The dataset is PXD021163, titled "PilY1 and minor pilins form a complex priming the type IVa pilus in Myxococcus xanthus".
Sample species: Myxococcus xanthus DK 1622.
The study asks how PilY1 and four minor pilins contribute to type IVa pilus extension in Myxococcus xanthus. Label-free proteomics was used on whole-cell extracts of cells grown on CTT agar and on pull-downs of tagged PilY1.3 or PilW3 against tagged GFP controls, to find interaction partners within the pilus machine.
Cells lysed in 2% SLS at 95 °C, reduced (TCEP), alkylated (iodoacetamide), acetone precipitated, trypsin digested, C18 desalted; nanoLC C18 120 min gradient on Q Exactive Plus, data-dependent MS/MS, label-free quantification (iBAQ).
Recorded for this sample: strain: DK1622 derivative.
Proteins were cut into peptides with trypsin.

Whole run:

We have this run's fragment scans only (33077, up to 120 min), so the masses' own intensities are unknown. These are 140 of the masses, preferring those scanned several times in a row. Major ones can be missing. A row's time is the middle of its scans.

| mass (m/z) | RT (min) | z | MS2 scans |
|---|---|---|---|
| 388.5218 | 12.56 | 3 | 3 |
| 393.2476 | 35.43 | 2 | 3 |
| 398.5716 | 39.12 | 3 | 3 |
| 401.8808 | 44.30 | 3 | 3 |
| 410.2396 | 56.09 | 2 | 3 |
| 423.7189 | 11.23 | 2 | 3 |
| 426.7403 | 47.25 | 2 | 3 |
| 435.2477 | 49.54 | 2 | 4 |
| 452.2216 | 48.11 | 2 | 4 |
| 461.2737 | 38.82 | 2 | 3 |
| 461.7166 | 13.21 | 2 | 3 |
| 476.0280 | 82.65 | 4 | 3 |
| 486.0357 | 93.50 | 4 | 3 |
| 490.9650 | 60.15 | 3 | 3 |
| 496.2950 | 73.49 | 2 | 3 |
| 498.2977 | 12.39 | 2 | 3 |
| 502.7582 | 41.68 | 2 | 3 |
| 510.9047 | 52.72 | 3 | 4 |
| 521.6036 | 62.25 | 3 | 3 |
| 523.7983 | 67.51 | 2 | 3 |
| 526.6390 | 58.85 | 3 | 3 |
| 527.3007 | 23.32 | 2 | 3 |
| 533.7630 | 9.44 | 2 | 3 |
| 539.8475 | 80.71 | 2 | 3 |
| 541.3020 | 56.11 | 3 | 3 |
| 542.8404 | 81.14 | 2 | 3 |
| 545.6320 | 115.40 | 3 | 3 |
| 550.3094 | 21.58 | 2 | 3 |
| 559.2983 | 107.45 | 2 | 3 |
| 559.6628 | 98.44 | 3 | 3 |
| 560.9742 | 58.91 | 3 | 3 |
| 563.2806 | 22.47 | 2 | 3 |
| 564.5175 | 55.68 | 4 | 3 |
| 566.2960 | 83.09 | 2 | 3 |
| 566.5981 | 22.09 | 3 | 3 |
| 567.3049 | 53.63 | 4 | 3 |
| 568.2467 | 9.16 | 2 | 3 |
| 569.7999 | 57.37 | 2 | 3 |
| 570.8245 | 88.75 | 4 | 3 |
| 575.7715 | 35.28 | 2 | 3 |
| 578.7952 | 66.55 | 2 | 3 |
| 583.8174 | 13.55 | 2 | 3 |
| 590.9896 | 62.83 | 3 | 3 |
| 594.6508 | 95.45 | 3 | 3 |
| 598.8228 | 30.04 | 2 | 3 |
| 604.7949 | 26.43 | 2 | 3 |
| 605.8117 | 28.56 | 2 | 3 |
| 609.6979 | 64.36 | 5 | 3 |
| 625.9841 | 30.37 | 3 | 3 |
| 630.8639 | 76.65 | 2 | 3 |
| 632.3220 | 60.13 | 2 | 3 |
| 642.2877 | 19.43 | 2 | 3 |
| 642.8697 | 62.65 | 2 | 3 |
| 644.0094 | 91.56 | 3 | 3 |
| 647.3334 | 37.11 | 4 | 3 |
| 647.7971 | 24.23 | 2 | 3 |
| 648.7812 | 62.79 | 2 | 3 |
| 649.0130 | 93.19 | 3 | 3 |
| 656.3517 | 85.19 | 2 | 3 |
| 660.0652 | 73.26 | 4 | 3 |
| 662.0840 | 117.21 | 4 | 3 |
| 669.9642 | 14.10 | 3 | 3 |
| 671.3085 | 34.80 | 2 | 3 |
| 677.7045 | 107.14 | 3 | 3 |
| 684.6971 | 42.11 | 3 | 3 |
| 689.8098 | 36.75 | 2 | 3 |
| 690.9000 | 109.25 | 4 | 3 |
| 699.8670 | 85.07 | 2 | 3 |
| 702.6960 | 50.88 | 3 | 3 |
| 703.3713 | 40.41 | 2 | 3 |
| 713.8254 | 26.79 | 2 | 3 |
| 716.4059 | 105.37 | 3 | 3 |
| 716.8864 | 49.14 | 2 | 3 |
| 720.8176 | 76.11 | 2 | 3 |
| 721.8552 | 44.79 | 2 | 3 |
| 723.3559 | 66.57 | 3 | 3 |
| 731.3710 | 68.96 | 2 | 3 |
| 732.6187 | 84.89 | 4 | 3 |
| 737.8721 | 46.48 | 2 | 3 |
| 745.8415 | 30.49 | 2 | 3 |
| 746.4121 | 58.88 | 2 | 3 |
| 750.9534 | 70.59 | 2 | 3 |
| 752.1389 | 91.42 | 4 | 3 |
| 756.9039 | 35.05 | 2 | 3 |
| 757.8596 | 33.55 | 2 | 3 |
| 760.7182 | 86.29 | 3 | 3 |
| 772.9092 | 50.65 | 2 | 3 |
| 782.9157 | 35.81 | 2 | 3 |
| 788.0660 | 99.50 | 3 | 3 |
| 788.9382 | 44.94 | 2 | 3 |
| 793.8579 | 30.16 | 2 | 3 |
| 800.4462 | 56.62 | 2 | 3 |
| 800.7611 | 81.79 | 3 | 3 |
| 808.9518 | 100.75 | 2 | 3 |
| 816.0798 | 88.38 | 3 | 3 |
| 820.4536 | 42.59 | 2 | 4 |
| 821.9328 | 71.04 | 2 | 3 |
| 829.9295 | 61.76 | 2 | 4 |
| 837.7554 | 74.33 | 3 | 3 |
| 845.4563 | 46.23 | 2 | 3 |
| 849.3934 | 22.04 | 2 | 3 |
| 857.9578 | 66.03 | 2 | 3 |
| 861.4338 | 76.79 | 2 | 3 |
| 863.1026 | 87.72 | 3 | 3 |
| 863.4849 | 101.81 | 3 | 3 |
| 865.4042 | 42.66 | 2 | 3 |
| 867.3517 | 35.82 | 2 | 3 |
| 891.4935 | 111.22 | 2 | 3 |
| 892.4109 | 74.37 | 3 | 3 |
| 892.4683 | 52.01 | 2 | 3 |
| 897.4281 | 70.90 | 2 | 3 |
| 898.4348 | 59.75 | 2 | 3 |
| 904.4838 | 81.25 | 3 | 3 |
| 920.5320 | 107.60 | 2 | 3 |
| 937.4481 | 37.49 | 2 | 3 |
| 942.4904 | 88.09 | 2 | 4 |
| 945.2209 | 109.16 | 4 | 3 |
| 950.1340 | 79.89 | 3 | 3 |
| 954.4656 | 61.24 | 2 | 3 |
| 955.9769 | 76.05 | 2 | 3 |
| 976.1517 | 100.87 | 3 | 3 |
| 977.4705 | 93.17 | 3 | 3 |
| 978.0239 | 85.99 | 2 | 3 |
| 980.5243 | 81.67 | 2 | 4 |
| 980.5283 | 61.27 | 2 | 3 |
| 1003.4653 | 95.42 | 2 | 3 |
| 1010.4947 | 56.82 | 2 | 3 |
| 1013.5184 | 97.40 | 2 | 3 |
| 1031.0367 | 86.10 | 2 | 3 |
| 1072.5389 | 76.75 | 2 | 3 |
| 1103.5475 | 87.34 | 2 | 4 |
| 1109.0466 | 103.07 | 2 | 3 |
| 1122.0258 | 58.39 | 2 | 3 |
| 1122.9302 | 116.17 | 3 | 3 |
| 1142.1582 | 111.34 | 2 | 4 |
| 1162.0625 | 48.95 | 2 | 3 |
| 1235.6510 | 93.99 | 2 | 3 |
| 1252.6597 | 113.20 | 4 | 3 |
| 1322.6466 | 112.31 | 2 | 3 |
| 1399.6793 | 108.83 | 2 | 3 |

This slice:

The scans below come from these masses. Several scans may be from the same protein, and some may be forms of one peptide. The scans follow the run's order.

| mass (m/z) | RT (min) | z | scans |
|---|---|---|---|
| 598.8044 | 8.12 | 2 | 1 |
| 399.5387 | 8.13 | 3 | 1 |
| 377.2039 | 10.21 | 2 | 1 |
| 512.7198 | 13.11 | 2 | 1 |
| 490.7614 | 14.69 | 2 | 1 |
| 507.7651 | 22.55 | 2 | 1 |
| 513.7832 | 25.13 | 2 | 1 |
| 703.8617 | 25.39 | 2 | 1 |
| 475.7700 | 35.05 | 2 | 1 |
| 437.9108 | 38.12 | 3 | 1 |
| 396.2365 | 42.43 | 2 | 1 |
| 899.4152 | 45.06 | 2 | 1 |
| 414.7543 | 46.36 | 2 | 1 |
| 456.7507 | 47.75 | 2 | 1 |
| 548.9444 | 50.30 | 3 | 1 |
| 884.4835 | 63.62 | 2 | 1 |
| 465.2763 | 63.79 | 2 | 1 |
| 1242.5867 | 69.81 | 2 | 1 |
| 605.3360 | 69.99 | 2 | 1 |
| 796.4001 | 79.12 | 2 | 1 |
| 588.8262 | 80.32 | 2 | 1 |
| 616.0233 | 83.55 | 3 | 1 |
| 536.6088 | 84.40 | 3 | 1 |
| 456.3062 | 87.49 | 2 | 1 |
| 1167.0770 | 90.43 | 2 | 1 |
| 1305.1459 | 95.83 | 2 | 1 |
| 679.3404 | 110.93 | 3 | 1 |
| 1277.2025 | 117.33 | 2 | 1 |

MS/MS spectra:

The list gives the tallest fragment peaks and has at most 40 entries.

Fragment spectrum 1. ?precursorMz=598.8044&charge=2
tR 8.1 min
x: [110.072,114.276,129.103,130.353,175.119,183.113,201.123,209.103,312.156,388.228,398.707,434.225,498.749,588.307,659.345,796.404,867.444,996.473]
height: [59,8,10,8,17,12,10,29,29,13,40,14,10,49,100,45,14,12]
Fragment ions: 175.119 is y(1) +R, 388.228 is y(4) +AAA, 588.307 is y(6) +AE, 659.345 is y(7) +A, 796.404 is y(8) +H, 398.707 is y(8)++, 867.444 is y(9) +A, 434.225 is y(9)++, 996.473 is y(10) +E, 498.749 is y(10)++, 201.123 is b(2) +VT, 183.113 is b(2)-H2O, 312.156 is b(3)-H2O, 209.103 is int AH, 110.072 is immonium H
Proposed sequence: VTEAHAAEAAAR
Reliability: very strong
Source protein: Lipoprotein (MXAN_7351, Q1CVW4)

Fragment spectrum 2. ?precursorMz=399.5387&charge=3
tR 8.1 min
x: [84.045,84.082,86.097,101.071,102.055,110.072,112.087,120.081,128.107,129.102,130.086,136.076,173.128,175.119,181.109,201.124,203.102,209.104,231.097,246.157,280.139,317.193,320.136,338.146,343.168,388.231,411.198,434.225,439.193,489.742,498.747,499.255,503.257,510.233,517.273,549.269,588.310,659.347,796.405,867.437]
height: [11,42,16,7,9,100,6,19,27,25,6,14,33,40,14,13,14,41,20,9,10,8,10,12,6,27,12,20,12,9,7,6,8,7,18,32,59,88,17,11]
Same neutral mass as scan 1, at another charge and at about the same time. Recurring here: that scan's y(1), y(4), y(6), y(7), y(8), y(9), y(9)++ and y(10)++.
Fragment ions: 175.119 is y(1) +R, 246.157 is y(2) +A, 317.193 is y(3) +A, 388.231 is y(4) +A, 517.273 is y(5) +E, 588.310 is y(6) +A, 659.347 is y(7) +A, 796.405 is y(8) +H, 867.437 is y(9) +A, 434.225 is y(9)++, 498.747 is y(10)++ +E, 549.269 is y(11)++ +T, 201.124 is b(2) +VT, 489.742 is y(10)-H2O++, 173.128 is a(2), 181.109 is int AH-CO, 203.102 is int TE-CO, 209.104 is int AH, 231.097 is int TE, 280.139 is int AHA, 320.136 is int EAH-H2O, 338.146 is int EAH, 439.193 is int TEAH, 84.045 is immonium E-H2O, 102.055 is immonium E, 110.072 is immonium H, 112.087 is immonium R-NH3
Proposed sequence: VTEAHAAEAAAR
Reliability: very strong
Source protein: Lipoprotein (MXAN_7351, Q1CVW4)

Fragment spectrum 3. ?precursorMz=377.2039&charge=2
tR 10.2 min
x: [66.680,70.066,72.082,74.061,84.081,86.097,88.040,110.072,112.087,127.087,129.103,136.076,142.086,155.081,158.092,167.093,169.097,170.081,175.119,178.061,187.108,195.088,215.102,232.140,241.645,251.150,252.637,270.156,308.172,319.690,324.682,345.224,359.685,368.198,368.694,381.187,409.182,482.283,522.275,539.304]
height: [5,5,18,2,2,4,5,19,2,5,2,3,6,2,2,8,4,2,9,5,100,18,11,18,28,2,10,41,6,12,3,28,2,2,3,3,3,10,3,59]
Fragment ions: 175.119 is y(1) +R, 232.140 is y(2) +G, 345.224 is y(3) +L, 482.283 is y(4) +H, 241.645 is y(4)++, 539.304 is y(5) +G, 270.156 is y(5)++, 319.690 is y(6)++ +V, 215.102 is b(2) +DV, 409.182 is b(4) +GH, 158.092 is y(1)-NH3, 88.040 is a(1), 187.108 is a(2), 381.187 is a(4), 368.198 is precursor-H2O++, 368.694 is precursor-NH3++, 167.093 is int GH-CO, 195.088 is int GH, 251.150 is int HL, 308.172 is int GHL, 72.082 is immonium V, 86.097 is immonium L/I, 110.072 is immonium H, 112.087 is immonium R-NH3
Proposed sequence: DVGHLGR
Reliability: very strong
Source protein: Transporter, MotA/TolQ/ExbB proton channel family (MXAN_1448, Q1DCB8)

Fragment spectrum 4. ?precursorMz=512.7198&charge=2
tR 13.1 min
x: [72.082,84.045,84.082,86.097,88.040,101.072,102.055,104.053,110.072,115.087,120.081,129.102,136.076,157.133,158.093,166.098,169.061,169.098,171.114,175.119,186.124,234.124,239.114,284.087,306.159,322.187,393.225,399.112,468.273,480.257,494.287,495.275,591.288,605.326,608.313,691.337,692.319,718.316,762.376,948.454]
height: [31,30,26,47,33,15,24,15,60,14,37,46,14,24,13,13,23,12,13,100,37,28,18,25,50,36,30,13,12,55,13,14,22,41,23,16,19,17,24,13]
Fragment ions: 175.119 is y(1) +R, 322.187 is y(2) +F, 393.225 is y(3) +A, 480.257 is y(4) +S, 608.313 is y(5) +Q, 158.093 is y(1)-NH3, 591.288 is y(5)-NH3, 169.061 is b(2)-H2O, 284.087 is b(3)-H2O, 399.112 is b(4)-H2O, 102.055 is a(1), 84.045 is immonium E-H2O, 88.040 is immonium D, 101.072 is immonium Q, 120.081 is immonium F
Proposed sequence: EGDDQSAFR
Reliability: very strong
Source protein: Uncharacterized protein (MXAN_1372, Q1DCJ4)

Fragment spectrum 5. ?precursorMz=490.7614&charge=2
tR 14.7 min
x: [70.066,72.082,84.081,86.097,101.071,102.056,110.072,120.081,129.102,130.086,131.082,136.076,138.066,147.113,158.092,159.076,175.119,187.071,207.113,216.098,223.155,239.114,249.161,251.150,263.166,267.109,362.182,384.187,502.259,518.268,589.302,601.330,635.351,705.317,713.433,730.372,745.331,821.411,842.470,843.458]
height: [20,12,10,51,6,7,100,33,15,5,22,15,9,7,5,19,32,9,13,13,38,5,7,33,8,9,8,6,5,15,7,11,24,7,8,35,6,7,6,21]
Fragment ions: 175.119 is y(1) +R, 502.259 is y(4) +TPE, 601.330 is y(5) +V, 730.372 is y(6) +E, 843.458 is y(7) +L, 251.150 is b(2) +HL, 158.092 is y(1)-NH3, 384.187 is y(3)-NH3, 362.182 is b(3)-H2O, 223.155 is a(2), 70.066 is immonium P, 72.082 is immonium V, 86.097 is immonium L/I, 102.056 is immonium E, 110.072 is immonium H
Proposed sequence: HLEVTPER
Reliability: very strong
Source protein: NADH dehydrogenase I, E subunit (MXAN_1086, Q1DDC7)

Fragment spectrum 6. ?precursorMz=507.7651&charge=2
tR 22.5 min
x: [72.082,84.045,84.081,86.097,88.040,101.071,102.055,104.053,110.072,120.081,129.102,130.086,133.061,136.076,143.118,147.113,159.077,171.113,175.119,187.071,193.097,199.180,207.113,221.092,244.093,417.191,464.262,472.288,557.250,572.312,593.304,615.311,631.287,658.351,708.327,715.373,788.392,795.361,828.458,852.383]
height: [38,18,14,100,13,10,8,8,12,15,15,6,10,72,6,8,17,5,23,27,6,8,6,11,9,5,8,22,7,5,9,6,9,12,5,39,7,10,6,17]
Fragment ions: 175.119 is y(1) +R, 472.288 is y(4) +PVT, 658.351 is y(6) +GE, 715.373 is y(7) +G, 828.458 is y(8) +L, 187.071 is b(2) +DA, 88.040 is a(1), 159.077 is a(2), 143.118 is int LG-CO, 171.113 is int LG, 244.093 is int GGE, 72.082 is immonium V, 84.045 is immonium E-H2O, 86.097 is immonium L/I, 102.055 is immonium E
Proposed sequence: DALGGEPVTR
Reliability: very strong
Source protein: Elongation factor G-binding protein C-terminal treble-clef zinc-finger domain-containing protein (MXAN_2271, Q1DA31)
Likely interfering peptide: YGSDEAAFR (2+, m/z 508.23): 221.092 is b(2), 464.262 is y(4), 593.304 is y(5), 708.327 is y(6), 795.361 is y(7), 852.383 is y(8)

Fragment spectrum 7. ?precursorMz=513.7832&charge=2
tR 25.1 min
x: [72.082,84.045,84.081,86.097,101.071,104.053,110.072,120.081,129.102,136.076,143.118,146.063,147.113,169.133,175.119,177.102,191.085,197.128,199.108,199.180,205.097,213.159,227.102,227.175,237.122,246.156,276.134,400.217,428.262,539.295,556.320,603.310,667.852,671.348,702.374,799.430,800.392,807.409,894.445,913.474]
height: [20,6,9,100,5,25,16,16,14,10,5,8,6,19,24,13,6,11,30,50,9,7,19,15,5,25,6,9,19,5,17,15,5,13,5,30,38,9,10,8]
Fragment ions: 175.119 is y(1) +R, 428.262 is y(4) +PGV, 556.320 is y(5) +Q, 671.348 is y(6) +D, 800.392 is y(7) +E, 913.474 is y(8) +L, 227.175 is b(2) +LL, 539.295 is y(5)-NH3, 199.180 is a(2), 72.082 is immonium V, 84.045 is immonium E-H2O, 86.097 is immonium L/I, 101.071 is immonium Q
Proposed sequence: LLEDQPGVR
Reliability: very strong
Source protein: RNA polymerase sigma factor 70 region 4 type 2 domain-containing protein (MXAN_5245, Q1D1S6)

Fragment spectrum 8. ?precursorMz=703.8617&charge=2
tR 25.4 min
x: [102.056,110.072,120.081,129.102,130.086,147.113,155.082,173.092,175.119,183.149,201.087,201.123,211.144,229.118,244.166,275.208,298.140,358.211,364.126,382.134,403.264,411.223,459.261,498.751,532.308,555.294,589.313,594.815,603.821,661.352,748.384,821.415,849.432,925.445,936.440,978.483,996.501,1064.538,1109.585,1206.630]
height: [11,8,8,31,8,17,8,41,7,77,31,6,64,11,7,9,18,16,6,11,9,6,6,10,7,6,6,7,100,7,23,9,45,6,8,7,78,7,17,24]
Fragment ions: 147.113 is y(1) +K, 275.208 is y(2) +K, 403.264 is y(3) +Q, 532.308 is y(4) +E, 661.352 is y(5) +E, 748.384 is y(6) +S, 849.432 is y(7) +T, 996.501 is y(8) +F, 498.751 is y(8)++, 1109.585 is y(9) +L, 555.294 is y(9)++, 1206.630 is y(10) +P, 603.821 is y(10)++, 201.087 is b(2) +AE, 298.140 is b(3) +P, 411.223 is b(4) +L, 129.102 is y(1)-H2O, 130.086 is y(1)-NH3, 978.483 is y(8)-H2O, 594.815 is y(10)-H2O++, 173.092 is a(2), 183.149 is int PL-CO, 211.144 is int PL, 358.211 is int PLF, 459.261 is int PLFT, 102.056 is immonium E, 120.081 is immonium F
Proposed sequence: AEPLFTSEEQKK
Reliability: very strong
Source protein: NADH dehydrogenase I, E subunit (MXAN_1086, Q1DDC7)

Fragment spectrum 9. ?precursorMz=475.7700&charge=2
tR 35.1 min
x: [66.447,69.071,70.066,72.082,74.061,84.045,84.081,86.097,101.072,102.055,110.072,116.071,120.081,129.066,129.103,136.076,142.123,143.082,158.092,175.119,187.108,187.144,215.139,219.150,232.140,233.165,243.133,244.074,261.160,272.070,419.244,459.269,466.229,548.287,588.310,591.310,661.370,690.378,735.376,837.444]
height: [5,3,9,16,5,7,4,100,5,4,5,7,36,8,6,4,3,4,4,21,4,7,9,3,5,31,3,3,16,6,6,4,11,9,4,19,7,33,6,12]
Fragment ions: 175.119 is y(1) +R, 591.310 is y(5), 690.378 is y(6) +V, 837.444 is y(7) +F, 261.160 is b(2) +IF, 158.092 is y(1)-NH3, 233.165 is a(2), 187.108 is int VS, 72.082 is immonium V, 74.061 is immonium T, 84.045 is immonium E-H2O, 86.097 is immonium L/I, 102.055 is immonium E, 120.081 is immonium F
Proposed sequence: IFVSETVR
Reliability: very strong
Source protein: Cytochrome P450 family protein (MXAN_3943, Q1D5F0)

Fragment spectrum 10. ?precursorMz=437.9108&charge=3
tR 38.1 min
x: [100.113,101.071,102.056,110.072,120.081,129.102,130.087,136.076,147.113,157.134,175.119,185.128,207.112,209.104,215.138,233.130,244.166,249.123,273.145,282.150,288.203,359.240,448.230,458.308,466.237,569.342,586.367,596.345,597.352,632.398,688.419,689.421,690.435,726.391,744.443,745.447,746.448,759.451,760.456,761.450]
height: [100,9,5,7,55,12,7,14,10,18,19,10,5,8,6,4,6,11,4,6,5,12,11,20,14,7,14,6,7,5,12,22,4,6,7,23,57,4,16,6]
Fragment ions: 175.119 is y(1) +R, 288.203 is y(2) +L, 359.240 is y(3) +A, 458.308 is y(4) +V, 586.367 is y(5) +Q, 209.104 is b(2) +AH, 466.237 is b(5) +GVT, 282.150 is b(6)++ +P, 569.342 is y(5)-NH3, 448.230 is b(5)-H2O, 273.145 is b(6)-H2O++, 101.071 is immonium Q, 110.072 is immonium H, 136.076 is immonium Y
Proposed sequence: AHGVTPYQVALR
Reliability: very strong
Source protein: Oxidoreductase, aldo/keto reductase family (MXAN_1098, Q1DDB5)

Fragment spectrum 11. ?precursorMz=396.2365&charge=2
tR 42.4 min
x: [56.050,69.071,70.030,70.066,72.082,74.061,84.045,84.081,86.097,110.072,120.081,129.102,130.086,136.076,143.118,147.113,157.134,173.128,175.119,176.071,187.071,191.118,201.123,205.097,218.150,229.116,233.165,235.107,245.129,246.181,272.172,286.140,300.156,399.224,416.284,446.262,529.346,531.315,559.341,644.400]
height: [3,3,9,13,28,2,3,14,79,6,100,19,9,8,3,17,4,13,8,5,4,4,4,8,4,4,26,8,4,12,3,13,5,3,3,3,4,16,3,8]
Fragment ions: 147.113 is y(1) +K, 246.181 is y(2) +V, 416.284 is y(4) +AV, 531.315 is y(5) +D, 644.400 is y(6) +L, 129.102 is y(1)-H2O, 130.086 is y(1)-NH3, 233.165 is a(2), 187.071 is int DA, 201.123 is int LD-CO, 229.116 is int LD, 286.140 is int DAV, 300.156 is int LDA, 399.224 is int LDAV, 72.082 is immonium V, 84.081 is immonium K-NH3, 86.097 is immonium L/I, 120.081 is immonium F
Proposed sequence: FLDAVVK
Reliability: very strong
Source protein: Cytochrome P450 family protein (MXAN_3943, Q1D5F0)

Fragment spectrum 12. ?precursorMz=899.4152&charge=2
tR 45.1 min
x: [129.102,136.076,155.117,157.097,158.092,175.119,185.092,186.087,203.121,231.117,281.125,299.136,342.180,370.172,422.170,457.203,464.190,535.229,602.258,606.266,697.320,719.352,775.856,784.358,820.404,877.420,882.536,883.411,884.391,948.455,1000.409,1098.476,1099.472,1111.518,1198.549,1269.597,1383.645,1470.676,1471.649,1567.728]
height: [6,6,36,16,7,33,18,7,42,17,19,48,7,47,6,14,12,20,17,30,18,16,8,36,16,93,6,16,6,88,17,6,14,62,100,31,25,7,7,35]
Fragment ions: 175.119 is y(1) +R, 464.190 is y(3) +C(cam)E, 535.229 is y(4) +A, 606.266 is y(5) +A, 719.352 is y(6) +L, 820.404 is y(7) +T, 877.420 is y(8) +G, 948.455 is y(9) +A, 1111.518 is y(10) +Y, 1198.549 is y(11) +S, 1269.597 is y(12) +A, 1383.645 is y(13) +N, 1470.676 is y(14) +S, 1567.728 is y(15) +P, 784.358 is y(15)++, 231.117 is b(2) +VM, 158.092 is y(1)-NH3, 775.856 is y(15)-NH3++, 203.121 is a(2), 157.097 is int PS-CO, 185.092 is int PS, 186.087 is int NA, 281.125 is int PSN-H2O, 299.136 is int PSN, 370.172 is int PSNA, 457.203 is int PSNAS, 136.076 is immonium Y
Proposed sequence: VMPSNASYAGTLAAC(cam)ER
Reliability: very strong
Source protein: Oxidoreductase, aldo/keto reductase family (MXAN_1098, Q1DDB5)

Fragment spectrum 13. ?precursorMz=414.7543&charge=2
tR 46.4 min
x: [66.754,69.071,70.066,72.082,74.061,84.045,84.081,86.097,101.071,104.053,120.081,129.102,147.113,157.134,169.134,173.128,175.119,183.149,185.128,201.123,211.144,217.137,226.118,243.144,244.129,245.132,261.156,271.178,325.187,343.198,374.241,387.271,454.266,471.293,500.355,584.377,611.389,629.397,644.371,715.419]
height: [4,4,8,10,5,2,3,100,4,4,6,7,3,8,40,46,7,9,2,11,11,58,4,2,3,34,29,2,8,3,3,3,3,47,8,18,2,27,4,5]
Fragment ions: 147.113 is y(1) +K, 261.156 is y(2) +N, 374.241 is y(3) +I, 471.293 is y(4) +P, 584.377 is y(5) +I, 715.419 is y(6) +M, 245.132 is b(2) +IM, 129.102 is y(1)-H2O, 243.144 is y(2)-H2O, 244.129 is y(2)-NH3, 454.266 is y(4)-NH3, 217.137 is a(2), 183.149 is int IP-CO, 211.144 is int IP, 325.187 is int PIN, 70.066 is immonium P, 84.081 is immonium K-NH3, 86.097 is immonium L/I, 104.053 is immonium M
Proposed sequence: IMIPINK
Reliability: very strong
Source protein: Transcriptional regulator, CarD family (MXAN_2627, Q1D927)

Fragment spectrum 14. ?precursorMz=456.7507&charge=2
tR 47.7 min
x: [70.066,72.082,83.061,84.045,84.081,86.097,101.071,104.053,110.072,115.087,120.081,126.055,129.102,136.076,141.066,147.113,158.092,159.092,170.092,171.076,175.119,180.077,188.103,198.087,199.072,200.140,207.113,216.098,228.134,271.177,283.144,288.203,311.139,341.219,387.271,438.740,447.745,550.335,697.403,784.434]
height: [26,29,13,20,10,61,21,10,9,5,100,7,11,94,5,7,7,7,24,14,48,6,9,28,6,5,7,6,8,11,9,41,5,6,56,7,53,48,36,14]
Fragment ions: 175.119 is y(1) +R, 288.203 is y(2) +L, 387.271 is y(3) +V, 550.335 is y(4) +Y, 697.403 is y(5) +F, 784.434 is y(6) +S, 216.098 is b(2) +QS, 158.092 is y(1)-NH3, 271.177 is y(2)-NH3, 198.087 is b(2)-H2O, 199.072 is b(2)-NH3, 101.071 is a(1), 188.103 is a(2), 447.745 is precursor-H2O++, 283.144 is int FY-CO, 311.139 is int FY, 72.082 is immonium V, 84.045 is immonium Q-NH3, 86.097 is immonium L/I, 120.081 is immonium F, 136.076 is immonium Y
Proposed sequence: QSFYVLR
Reliability: very strong
Source protein: Transcriptional regulator, CarD family (MXAN_2627, Q1D927)

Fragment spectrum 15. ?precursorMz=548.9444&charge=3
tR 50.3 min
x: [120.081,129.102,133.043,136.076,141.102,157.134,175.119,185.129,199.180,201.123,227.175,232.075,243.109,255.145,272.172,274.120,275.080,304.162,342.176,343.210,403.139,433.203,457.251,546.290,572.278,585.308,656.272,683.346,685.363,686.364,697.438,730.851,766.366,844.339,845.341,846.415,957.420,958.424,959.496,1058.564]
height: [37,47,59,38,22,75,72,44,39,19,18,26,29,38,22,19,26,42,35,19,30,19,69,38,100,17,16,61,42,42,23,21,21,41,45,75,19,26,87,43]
Fragment ions: 175.119 is y(1) +R, 304.162 is y(2) +E, 433.203 is y(3) +E, 546.290 is y(4) +L, 683.346 is y(5) +H, 342.176 is y(5)++, 846.415 is y(6) +Y, 959.496 is y(7) +L, 1058.564 is y(8) +V, 730.851 is y(11)++ +C(cam)NQ, 766.366 is y(12)++ +A, 185.129 is b(2) +IA, 157.134 is a(2), 232.075 is int AC(cam), 243.109 is int NQ, 275.080 is int C(cam)N, 403.139 is int C(cam)NQ, 133.043 is immonium C(cam), 136.076 is immonium Y
Proposed sequence: IAC(cam)NQVLYHLEER
Reliability: very strong
Source protein: Oxidoreductase, aldo/keto reductase family (MXAN_1098, Q1DDB5)
Likely interfering peptide: AGGHFGEMGLIDNAPR (3+, m/z 547.93): 272.172 is y(2), 343.210 is y(3), 457.251 is y(4), 572.278 is y(5), 685.363 is y(6), 844.339 is b(9), 957.420 is b(10)

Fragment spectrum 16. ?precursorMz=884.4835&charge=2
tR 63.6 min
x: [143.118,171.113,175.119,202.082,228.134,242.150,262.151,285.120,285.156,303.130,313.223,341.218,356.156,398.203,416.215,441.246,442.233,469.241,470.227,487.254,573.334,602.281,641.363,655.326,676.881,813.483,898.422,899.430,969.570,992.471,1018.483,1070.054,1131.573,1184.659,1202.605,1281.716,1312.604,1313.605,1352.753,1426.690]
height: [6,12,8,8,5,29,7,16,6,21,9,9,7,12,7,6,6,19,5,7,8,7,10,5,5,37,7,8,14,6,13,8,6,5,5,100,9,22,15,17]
Fragment ions: 175.119 is y(1) +R, 262.151 is y(2) +S, 813.483 is y(7), 969.570 is y(9) +GV, 1184.659 is y(11) +SQ, 1281.716 is y(12) +P, 641.363 is y(12)++, 1352.753 is y(13) +A, 676.881 is y(13)++, 202.082 is b(2) +SN, 303.130 is b(3) +T, 416.215 is b(4) +L, 487.254 is b(5) +A, 285.120 is b(3)-H2O, 398.203 is b(4)-H2O, 469.241 is b(5)-H2O, 470.227 is b(5)-NH3, 285.156 is int QGV
Proposed sequence: SNTLAPSQGVPIIVESR
Reliability: very strong
Source protein: Cytochrome P450 family protein (MXAN_3943, Q1D5F0)

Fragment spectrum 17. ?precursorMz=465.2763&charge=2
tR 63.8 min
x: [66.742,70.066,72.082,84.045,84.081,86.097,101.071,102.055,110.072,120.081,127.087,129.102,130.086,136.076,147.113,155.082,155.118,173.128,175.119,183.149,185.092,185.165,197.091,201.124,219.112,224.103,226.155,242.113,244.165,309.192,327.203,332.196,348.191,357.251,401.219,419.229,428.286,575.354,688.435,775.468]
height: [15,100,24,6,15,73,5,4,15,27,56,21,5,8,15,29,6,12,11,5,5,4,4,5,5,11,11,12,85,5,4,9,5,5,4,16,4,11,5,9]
Fragment ions: 147.113 is y(1) +K, 244.165 is y(2) +P, 357.251 is y(3) +I, 428.286 is y(4) +A, 575.354 is y(5) +F, 688.435 is y(6) +L, 775.468 is y(7) +S, 155.082 is b(2) +GP, 242.113 is b(3) +S, 129.102 is y(1)-H2O, 130.086 is y(1)-NH3, 226.155 is y(2)-H2O, 224.103 is b(3)-H2O, 127.087 is a(2), 173.128 is int SL-CO, 185.092 is int PS, 201.124 is int SL, 219.112 is int FA, 332.196 is int LFA, 348.191 is int SLF, 419.229 is int SLFA, 70.066 is immonium P, 84.081 is immonium K-NH3, 86.097 is immonium L/I, 120.081 is immonium F
Proposed sequence: GPSLFAIPK
Reliability: very strong
Source protein: Oxidoreductase, aldo/keto reductase family (MXAN_1098, Q1DDB5)

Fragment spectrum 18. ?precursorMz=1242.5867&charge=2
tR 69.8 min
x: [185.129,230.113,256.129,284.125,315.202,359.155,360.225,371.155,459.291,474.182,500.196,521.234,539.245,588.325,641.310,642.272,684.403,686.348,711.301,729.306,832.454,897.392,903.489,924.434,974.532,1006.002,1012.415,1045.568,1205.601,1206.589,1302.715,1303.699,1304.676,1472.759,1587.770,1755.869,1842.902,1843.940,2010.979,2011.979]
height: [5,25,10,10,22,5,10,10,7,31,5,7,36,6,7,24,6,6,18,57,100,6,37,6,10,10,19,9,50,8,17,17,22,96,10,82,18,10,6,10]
Fragment ions: 360.225 is y(3) +NVK, 459.291 is y(4) +V, 588.325 is y(5) +E, 832.454 is y(7) +PF, 903.489 is y(8) +A, 974.532 is y(9) +A, 1045.568 is y(10) +A, 1205.601 is y(11) +C(cam), 1304.676 is y(12) +V, 1472.759 is y(14) +PA, 1587.770 is y(15) +D, 1755.869 is y(17) +PA, 1842.902 is y(18) +S, 2010.979 is y(20) +PA, 1006.002 is y(20)++, 230.113 is b(2) +TQ, 359.155 is b(3) +E, 474.182 is b(4) +D, 642.272 is b(6) +PA, 729.306 is b(7) +S, 897.392 is b(9) +PA, 1012.415 is b(10) +D, 711.301 is b(7)-H2O, 256.129 is int PAS, 284.125 is int DPA, 371.155 is int DPAS, 539.245 is int PASPAD, 686.348 is int PFEVNV, 2011.979 is y(20) 13C
Proposed sequence: TQEDPASPADPAVC(cam)AAAPFEVNVK
Reliability: very strong
Source protein: Lipoprotein (MXAN_7351, Q1CVW4)

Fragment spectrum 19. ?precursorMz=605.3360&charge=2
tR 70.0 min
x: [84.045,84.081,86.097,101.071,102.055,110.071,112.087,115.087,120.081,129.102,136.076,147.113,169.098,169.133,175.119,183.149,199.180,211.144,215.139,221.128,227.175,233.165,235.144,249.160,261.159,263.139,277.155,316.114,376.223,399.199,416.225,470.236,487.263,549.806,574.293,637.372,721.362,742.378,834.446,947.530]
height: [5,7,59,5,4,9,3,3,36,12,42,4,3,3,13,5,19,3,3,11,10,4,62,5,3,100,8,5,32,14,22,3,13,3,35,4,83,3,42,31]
Fragment ions: 175.119 is y(1) +R, 416.225 is y(4) +PGS, 487.263 is y(5) +A, 574.293 is y(6) +S, 721.362 is y(7) +F, 834.446 is y(8) +I, 947.530 is y(9) +L, 263.139 is b(2) +VY, 376.223 is b(3) +L, 399.199 is y(4)-NH3, 470.236 is y(5)-NH3, 235.144 is a(2), 169.098 is int AP, 199.180 is int LI-CO, 227.175 is int LI, 233.165 is int IF-CO, 249.160 is int YL-CO, 261.159 is int IF, 277.155 is int YL, 86.097 is immonium L/I, 112.087 is immonium R-NH3, 120.081 is immonium F, 136.076 is immonium Y
Proposed sequence: VYLIFSAPGSR
Reliability: very strong
Source protein: Elongation factor G-binding protein C-terminal treble-clef zinc-finger domain-containing protein (MXAN_2271, Q1DA31)

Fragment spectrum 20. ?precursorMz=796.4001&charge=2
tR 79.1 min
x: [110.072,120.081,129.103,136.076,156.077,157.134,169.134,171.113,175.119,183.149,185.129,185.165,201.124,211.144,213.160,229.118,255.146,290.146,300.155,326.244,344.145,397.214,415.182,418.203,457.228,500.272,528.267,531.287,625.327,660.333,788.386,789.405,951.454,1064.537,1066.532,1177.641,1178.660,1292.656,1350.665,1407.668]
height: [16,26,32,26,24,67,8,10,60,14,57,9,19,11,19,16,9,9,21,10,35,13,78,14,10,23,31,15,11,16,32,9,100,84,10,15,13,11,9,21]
Fragment ions: 175.119 is y(1) +R, 290.146 is y(2) +D, 418.203 is y(3) +Q, 531.287 is y(4) +I, 660.333 is y(5) +E, 788.386 is y(6) +Q, 951.454 is y(7) +Y, 1064.537 is y(8) +I, 1292.656 is y(10) +DI, 1407.668 is y(11) +D, 185.129 is b(2) +AI, 300.155 is b(3) +D, 415.182 is b(4) +D, 528.267 is b(5) +I, 157.134 is a(2), 500.272 is a(5), 201.124 is int ID-CO, 229.118 is int ID, 344.145 is int IDD, 457.228 is int IDDI, 136.076 is immonium Y
Proposed sequence: AIDDIIYQEIQDR
Reliability: very strong
Source protein: Cytochrome P450 family protein (MXAN_3943, Q1D5F0)

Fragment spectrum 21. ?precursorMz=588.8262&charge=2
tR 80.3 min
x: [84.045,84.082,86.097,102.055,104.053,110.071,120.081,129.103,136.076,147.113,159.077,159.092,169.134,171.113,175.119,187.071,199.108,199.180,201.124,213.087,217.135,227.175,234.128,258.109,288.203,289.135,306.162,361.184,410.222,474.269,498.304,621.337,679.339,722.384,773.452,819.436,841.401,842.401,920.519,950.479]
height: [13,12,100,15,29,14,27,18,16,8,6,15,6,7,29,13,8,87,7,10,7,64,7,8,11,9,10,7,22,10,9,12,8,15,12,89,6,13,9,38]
Fragment ions: 175.119 is y(1) +R, 361.184 is y(3) +GE, 474.269 is y(4) +L, 621.337 is y(5) +F, 722.384 is y(6) +T, 819.436 is y(7) +P, 410.222 is y(7)++, 950.479 is y(8) +M, 227.175 is b(2) +LI, 199.180 is a(2), 159.077 is int GE-CO, 171.113 is int LG, 187.071 is int GE, 199.108 is int PT, 84.045 is immonium E-H2O, 86.097 is immonium L/I, 102.055 is immonium E, 104.053 is immonium M, 120.081 is immonium F
Proposed sequence: LIMPTFLGER
Reliability: very strong
Source protein: Cytochrome P450 family protein (MXAN_3943, Q1D5F0)

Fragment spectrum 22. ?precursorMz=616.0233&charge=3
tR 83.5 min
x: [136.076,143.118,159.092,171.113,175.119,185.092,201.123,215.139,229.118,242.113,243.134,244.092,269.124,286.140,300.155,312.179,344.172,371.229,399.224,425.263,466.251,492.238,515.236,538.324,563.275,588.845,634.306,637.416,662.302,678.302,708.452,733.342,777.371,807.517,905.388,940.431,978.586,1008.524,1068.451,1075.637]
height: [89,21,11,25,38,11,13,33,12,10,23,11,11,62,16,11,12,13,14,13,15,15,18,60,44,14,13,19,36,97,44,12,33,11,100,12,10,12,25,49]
Fragment ions: 175.119 is y(1) +R, 312.179 is y(2) +H, 425.263 is y(3) +L, 637.416 is y(5) +VL, 708.452 is y(6) +A, 807.517 is y(7) +V, 978.586 is y(9) +GN, 1075.637 is y(10) +P, 538.324 is y(10)++, 588.845 is y(11)++ +T, 171.113 is b(2) +VA, 286.140 is b(3) +D, 399.224 is b(4) +L, 143.118 is a(2), 371.229 is a(4), 269.124 is int PGN, 300.155 is int ADL
Proposed sequence: VADLLGTTPGNVAVLLHR
Reliability: very strong
Source protein: RNA polymerase sigma factor 70 region 4 type 2 domain-containing protein (MXAN_5245, Q1D1S6)
Likely interfering peptide: RDWGFAGDYVDAMWR (3+, m/z 615.61): 492.238 is y(3), 515.236 is b(4), 563.275 is y(4), 662.302 is b(5), 678.302 is y(5), 733.342 is b(6), 777.371 is y(6), 905.388 is b(8), 940.431 is y(7), 1068.451 is b(9)

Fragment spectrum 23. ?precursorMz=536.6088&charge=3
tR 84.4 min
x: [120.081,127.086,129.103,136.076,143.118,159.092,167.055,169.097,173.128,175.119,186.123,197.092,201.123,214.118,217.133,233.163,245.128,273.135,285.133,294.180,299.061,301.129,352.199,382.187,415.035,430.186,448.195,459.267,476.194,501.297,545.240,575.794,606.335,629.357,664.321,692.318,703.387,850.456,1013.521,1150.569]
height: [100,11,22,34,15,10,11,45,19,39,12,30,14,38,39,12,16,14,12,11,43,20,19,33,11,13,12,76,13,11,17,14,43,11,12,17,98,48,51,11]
Fragment ions: 175.119 is y(1) +R, 459.267 is y(5), 606.335 is y(6) +F, 703.387 is y(7) +P, 352.199 is y(7)++, 850.456 is y(8) +F, 1013.521 is y(9) +Y, 1150.569 is y(10) +H, 575.794 is y(10)++, 214.118 is b(2) +VN, 197.092 is b(2)-NH3, 186.123 is a(2), 217.133 is int PF-CO, 245.128 is int PF, 273.135 is int HY-CO, 285.133 is int FH, 301.129 is int HY, 382.187 is int PFH, 448.195 is int FHY, 692.318 is int PFHYF, 120.081 is immonium F, 136.076 is immonium Y
Proposed sequence: VNPFHYFPFGGGIR
Reliability: very strong
Source protein: Cytochrome P450 family protein (MXAN_3943, Q1D5F0)

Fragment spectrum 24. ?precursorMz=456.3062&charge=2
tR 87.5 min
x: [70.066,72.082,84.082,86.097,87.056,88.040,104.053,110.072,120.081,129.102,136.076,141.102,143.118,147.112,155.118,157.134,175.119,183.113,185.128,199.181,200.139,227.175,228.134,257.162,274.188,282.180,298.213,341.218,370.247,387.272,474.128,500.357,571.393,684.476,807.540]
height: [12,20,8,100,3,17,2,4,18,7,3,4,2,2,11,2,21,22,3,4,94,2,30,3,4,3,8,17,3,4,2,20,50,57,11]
Fragment ions: 175.119 is y(1) +R, 274.188 is y(2) +V, 387.272 is y(3) +L, 500.357 is y(4) +I, 571.393 is y(5) +A, 684.476 is y(6) +L, 228.134 is b(2) +NL, 341.218 is b(3) +L, 257.162 is y(2)-NH3, 370.247 is y(3)-NH3, 87.056 is a(1), 200.139 is a(2), 157.134 is int LA-CO, 185.128 is int LA, 199.181 is int LL-CO, 227.175 is int LL, 298.213 is int LLA, 72.082 is immonium V, 86.097 is immonium L/I
Proposed sequence: NLLAILVR
Reliability: very strong
Source protein: RNA polymerase sigma factor 70 region 4 type 2 domain-containing protein (MXAN_5245, Q1D1S6)

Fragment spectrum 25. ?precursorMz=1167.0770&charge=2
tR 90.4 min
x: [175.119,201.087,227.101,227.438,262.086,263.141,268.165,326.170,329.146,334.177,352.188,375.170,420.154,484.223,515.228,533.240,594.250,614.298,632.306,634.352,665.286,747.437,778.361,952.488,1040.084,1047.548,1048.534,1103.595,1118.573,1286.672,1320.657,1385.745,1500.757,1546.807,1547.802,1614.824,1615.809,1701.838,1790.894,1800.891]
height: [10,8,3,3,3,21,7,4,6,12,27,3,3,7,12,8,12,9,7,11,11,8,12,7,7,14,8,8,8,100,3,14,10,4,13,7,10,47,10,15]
Fragment ions: 175.119 is y(1) +R, 594.250 is y(5), 665.286 is y(6) +A, 778.361 is y(7) +L, 1047.548 is y(10) +GLV, 1118.573 is y(11) +A, 1286.672 is y(13) +PA, 1385.745 is y(14) +V, 1500.757 is y(15) +D, 1614.824 is y(16) +N, 1701.838 is y(17) +S, 1800.891 is y(18) +V, 420.154 is b(4), 533.240 is b(5) +L, 632.306 is b(6) +V, 515.228 is b(5)-H2O, 614.298 is b(6)-H2O, 262.086 is int TC(cam), 268.165 is int VPA, 329.146 is int NDV, 375.170 is int C(cam)TL
Proposed sequence: GTC(cam)TLVSNDVPAAGLVLAGC(cam)AMR
Reliability: very strong
Source protein: Lipoprotein (MXAN_7351, Q1CVW4)

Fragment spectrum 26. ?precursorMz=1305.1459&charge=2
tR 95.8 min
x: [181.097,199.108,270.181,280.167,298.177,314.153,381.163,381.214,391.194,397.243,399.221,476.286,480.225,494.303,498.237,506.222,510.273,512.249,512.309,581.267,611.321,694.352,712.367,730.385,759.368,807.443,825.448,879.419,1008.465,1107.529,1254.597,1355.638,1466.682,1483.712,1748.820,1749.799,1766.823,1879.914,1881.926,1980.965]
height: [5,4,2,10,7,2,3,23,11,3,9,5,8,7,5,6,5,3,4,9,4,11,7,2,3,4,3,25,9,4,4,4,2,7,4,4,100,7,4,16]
Fragment ions: 391.194 is y(3) +TDR, 506.222 is y(4) +D, 879.419 is y(7) +PYI, 1008.465 is y(8) +E, 1107.529 is y(9) +V, 1254.597 is y(10) +F, 1355.638 is y(11) +T, 1483.712 is y(12) +Q, 1766.823 is y(15) +PAD, 1879.914 is y(16) +I, 1980.965 is y(17) +T, 730.385 is b(7), 1466.682 is y(12)-NH3, 1748.820 is y(15)-H2O, 1749.799 is y(15)-NH3, 314.153 is b(3)-H2O, 512.249 is b(5)-H2O, 611.321 is b(6)-H2O, 712.367 is b(7)-H2O, 825.448 is b(8)-H2O, 181.097 is int PT-H2O, 199.108 is int PT, 280.167 is int PTV-H2O, 298.177 is int PTV, 399.221 is int PTVT, 512.309 is int PTVTI
Proposed sequence: ISMPTVTIPADQTFVEPYIDTDR
Reliability: very strong
Source protein: Uncharacterized protein (MXAN_1372, Q1DCJ4)

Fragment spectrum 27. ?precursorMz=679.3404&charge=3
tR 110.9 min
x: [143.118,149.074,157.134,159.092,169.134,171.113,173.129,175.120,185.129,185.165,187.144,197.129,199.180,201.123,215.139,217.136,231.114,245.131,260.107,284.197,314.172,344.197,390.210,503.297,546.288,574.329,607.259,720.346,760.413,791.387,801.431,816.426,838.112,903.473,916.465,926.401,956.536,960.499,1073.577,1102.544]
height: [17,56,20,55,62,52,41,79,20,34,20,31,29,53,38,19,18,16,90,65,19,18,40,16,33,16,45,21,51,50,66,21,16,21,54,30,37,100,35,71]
Fragment ions: 175.120 is y(1) +R, 801.431 is y(7), 916.465 is y(8) +D, 1102.544 is y(9) +W, 260.107 is b(2) +MQ, 314.172 is int LAE, 159.092 is immonium W
Proposed sequence: MQFTLAEIWDHTGLFAR
Reliability: strong
Source protein: Transporter, MotA/TolQ/ExbB proton channel family (MXAN_1448, Q1DCB8)

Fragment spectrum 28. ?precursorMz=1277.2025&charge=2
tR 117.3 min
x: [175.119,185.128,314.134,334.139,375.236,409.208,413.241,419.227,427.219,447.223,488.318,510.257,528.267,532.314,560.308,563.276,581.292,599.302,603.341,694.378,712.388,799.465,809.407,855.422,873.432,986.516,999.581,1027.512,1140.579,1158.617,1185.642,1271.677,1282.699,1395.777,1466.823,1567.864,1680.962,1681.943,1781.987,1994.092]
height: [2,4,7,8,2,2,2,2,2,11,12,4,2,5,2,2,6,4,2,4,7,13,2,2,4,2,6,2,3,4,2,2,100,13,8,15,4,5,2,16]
Fragment ions: 175.119 is y(1) +R, 375.236 is y(3) +TV, 488.318 is y(4) +I, 603.341 is y(5) +D, 799.465 is y(7) +PV, 999.581 is y(9) +SL, 1185.642 is y(11) +GE, 1282.699 is y(12) +P, 1395.777 is y(13) +I, 1466.823 is y(14) +A, 1567.864 is y(15) +T, 1680.962 is y(16) +L, 1781.987 is y(17) +T, 1994.092 is y(19) +PD, 185.128 is b(2) +IA, 447.223 is b(4) +FD, 560.308 is b(5) +L, 873.432 is b(8) +PDT, 986.516 is b(9) +L, 1158.617 is b(11) +TA, 1271.677 is b(12) +I, 855.422 is b(8)-H2O, 1140.579 is b(11)-H2O, 419.227 is a(4), 532.314 is a(5), 314.134 is int PDT, 334.139 is int AFD, 427.219 is int LPDT, 528.267 is int PDTLT, 581.292 is int PGESLP, 599.302 is int PDTLTA
Proposed sequence: IAFDLPDTLTAIPGESLPVDITVR
Reliability: strong
Source protein: Uncharacterized protein (MXAN_1372, Q1DCJ4)

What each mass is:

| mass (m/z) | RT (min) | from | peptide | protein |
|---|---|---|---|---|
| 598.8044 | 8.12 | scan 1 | VTEAHAAEAAAR | Lipoprotein (Q1CVW4) |
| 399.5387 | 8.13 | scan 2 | VTEAHAAEAAAR | Lipoprotein (Q1CVW4) |
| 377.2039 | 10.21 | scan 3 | DVGHLGR | Transporter, MotA/TolQ/ExbB proton channel family (Q1DCB8) |
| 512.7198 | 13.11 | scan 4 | EGDDQSAFR | Uncharacterized protein (Q1DCJ4) |
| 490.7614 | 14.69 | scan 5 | HLEVTPER | NADH dehydrogenase I, E subunit (Q1DDC7) |
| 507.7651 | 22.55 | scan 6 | DALGGEPVTR | Elongation factor G-binding protein C-terminal treble-clef zinc-finger domain-containing protein (Q1DA31) |
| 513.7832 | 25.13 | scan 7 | LLEDQPGVR | RNA polymerase sigma factor 70 region 4 type 2 domain-containing protein (Q1D1S6) |
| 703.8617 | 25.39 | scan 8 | AEPLFTSEEQKK | NADH dehydrogenase I, E subunit (Q1DDC7) |
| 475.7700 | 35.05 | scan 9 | IFVSETVR | Cytochrome P450 family protein (Q1D5F0) |
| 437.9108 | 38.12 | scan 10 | AHGVTPYQVALR | Oxidoreductase, aldo/keto reductase family (Q1DDB5) |
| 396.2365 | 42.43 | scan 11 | FLDAVVK | Cytochrome P450 family protein (Q1D5F0) |
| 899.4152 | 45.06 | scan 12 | VMPSNASYAGTLAAC(cam)ER | Oxidoreductase, aldo/keto reductase family (Q1DDB5) |
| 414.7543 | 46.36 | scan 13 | IMIPINK | Transcriptional regulator, CarD family (Q1D927) |
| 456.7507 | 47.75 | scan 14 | QSFYVLR | Transcriptional regulator, CarD family (Q1D927) |
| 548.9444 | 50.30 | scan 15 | IAC(cam)NQVLYHLEER | Oxidoreductase, aldo/keto reductase family (Q1DDB5) |
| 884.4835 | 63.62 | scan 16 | SNTLAPSQGVPIIVESR | Cytochrome P450 family protein (Q1D5F0) |
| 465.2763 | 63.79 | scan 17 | GPSLFAIPK | Oxidoreductase, aldo/keto reductase family (Q1DDB5) |
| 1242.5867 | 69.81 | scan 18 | TQEDPASPADPAVC(cam)AAAPFEVNVK | Lipoprotein (Q1CVW4) |
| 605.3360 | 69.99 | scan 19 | VYLIFSAPGSR | Elongation factor G-binding protein C-terminal treble-clef zinc-finger domain-containing protein (Q1DA31) |
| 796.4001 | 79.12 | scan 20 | AIDDIIYQEIQDR | Cytochrome P450 family protein (Q1D5F0) |
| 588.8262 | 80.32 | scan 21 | LIMPTFLGER | Cytochrome P450 family protein (Q1D5F0) |
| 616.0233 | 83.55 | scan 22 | VADLLGTTPGNVAVLLHR | RNA polymerase sigma factor 70 region 4 type 2 domain-containing protein (Q1D1S6) |
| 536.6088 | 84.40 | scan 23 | VNPFHYFPFGGGIR | Cytochrome P450 family protein (Q1D5F0) |
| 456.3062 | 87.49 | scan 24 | NLLAILVR | RNA polymerase sigma factor 70 region 4 type 2 domain-containing protein (Q1D1S6) |
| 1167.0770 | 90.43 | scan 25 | GTC(cam)TLVSNDVPAAGLVLAGC(cam)AMR | Lipoprotein (Q1CVW4) |
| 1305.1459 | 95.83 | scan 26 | ISMPTVTIPADQTFVEPYIDTDR | Uncharacterized protein (Q1DCJ4) |
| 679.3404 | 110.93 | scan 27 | MQFTLAEIWDHTGLFAR | Transporter, MotA/TolQ/ExbB proton channel family (Q1DCB8) |
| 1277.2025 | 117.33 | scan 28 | IAFDLPDTLTAIPGESLPVDITVR | Uncharacterized protein (Q1DCJ4) |

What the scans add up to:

- Scans 1, 2, 18 and 25: 3 peptides of Lipoprotein (MXAN_7351, Q1CVW4). These scans cover residues 32-55, 117-139 and 188-199 of its 202 residues.
- Scans 3 and 27: 2 peptides of Transporter, MotA/TolQ/ExbB proton channel family (MXAN_1448, Q1DCB8). These scans cover residues 1-17 and 75-81 of its 227 residues.
- Scans 4, 26 and 28: 3 peptides of Uncharacterized protein (MXAN_1372, Q1DCJ4). These scans cover residues 51-74, 76-84 and 204-226 of its 256 residues.
- Scans 5 and 8: 2 peptides of NADH dehydrogenase I, E subunit (MXAN_1086, Q1DDC7). These scans cover residues 2-13 and 59-66 of its 162 residues.
- Scans 6 and 19: 2 peptides of Elongation factor G-binding protein C-terminal treble-clef zinc-finger domain-containing protein (MXAN_2271, Q1DA31). These scans cover residues 71-81 and 91-100 of its 179 residues.
- Scans 7, 22 and 24: 3 peptides of RNA polymerase sigma factor 70 region 4 type 2 domain-containing protein (MXAN_5245, Q1D1S6). These scans cover residues 107-114 and 179-205 of its 216 residues.
- Scans 9, 11, 16, 20, 21 and 23: 6 peptides of Cytochrome P450 family protein (MXAN_3943, Q1D5F0). These scans cover residues 135-144, 245-257, 347-353, 416-429, 443-450 and 468-484 of its 487 residues.
- Scans 10, 12, 15 and 17: 4 peptides of Oxidoreductase, aldo/keto reductase family (MXAN_1098, Q1DDB5). These scans cover residues 79-95, 159-171, 216-227 and 232-240 of its 282 residues.
- Scans 13 and 14: 2 peptides of Transcriptional regulator, CarD family (MXAN_2627, Q1D927). These scans cover residues 34-40 and 48-54 of its 164 residues.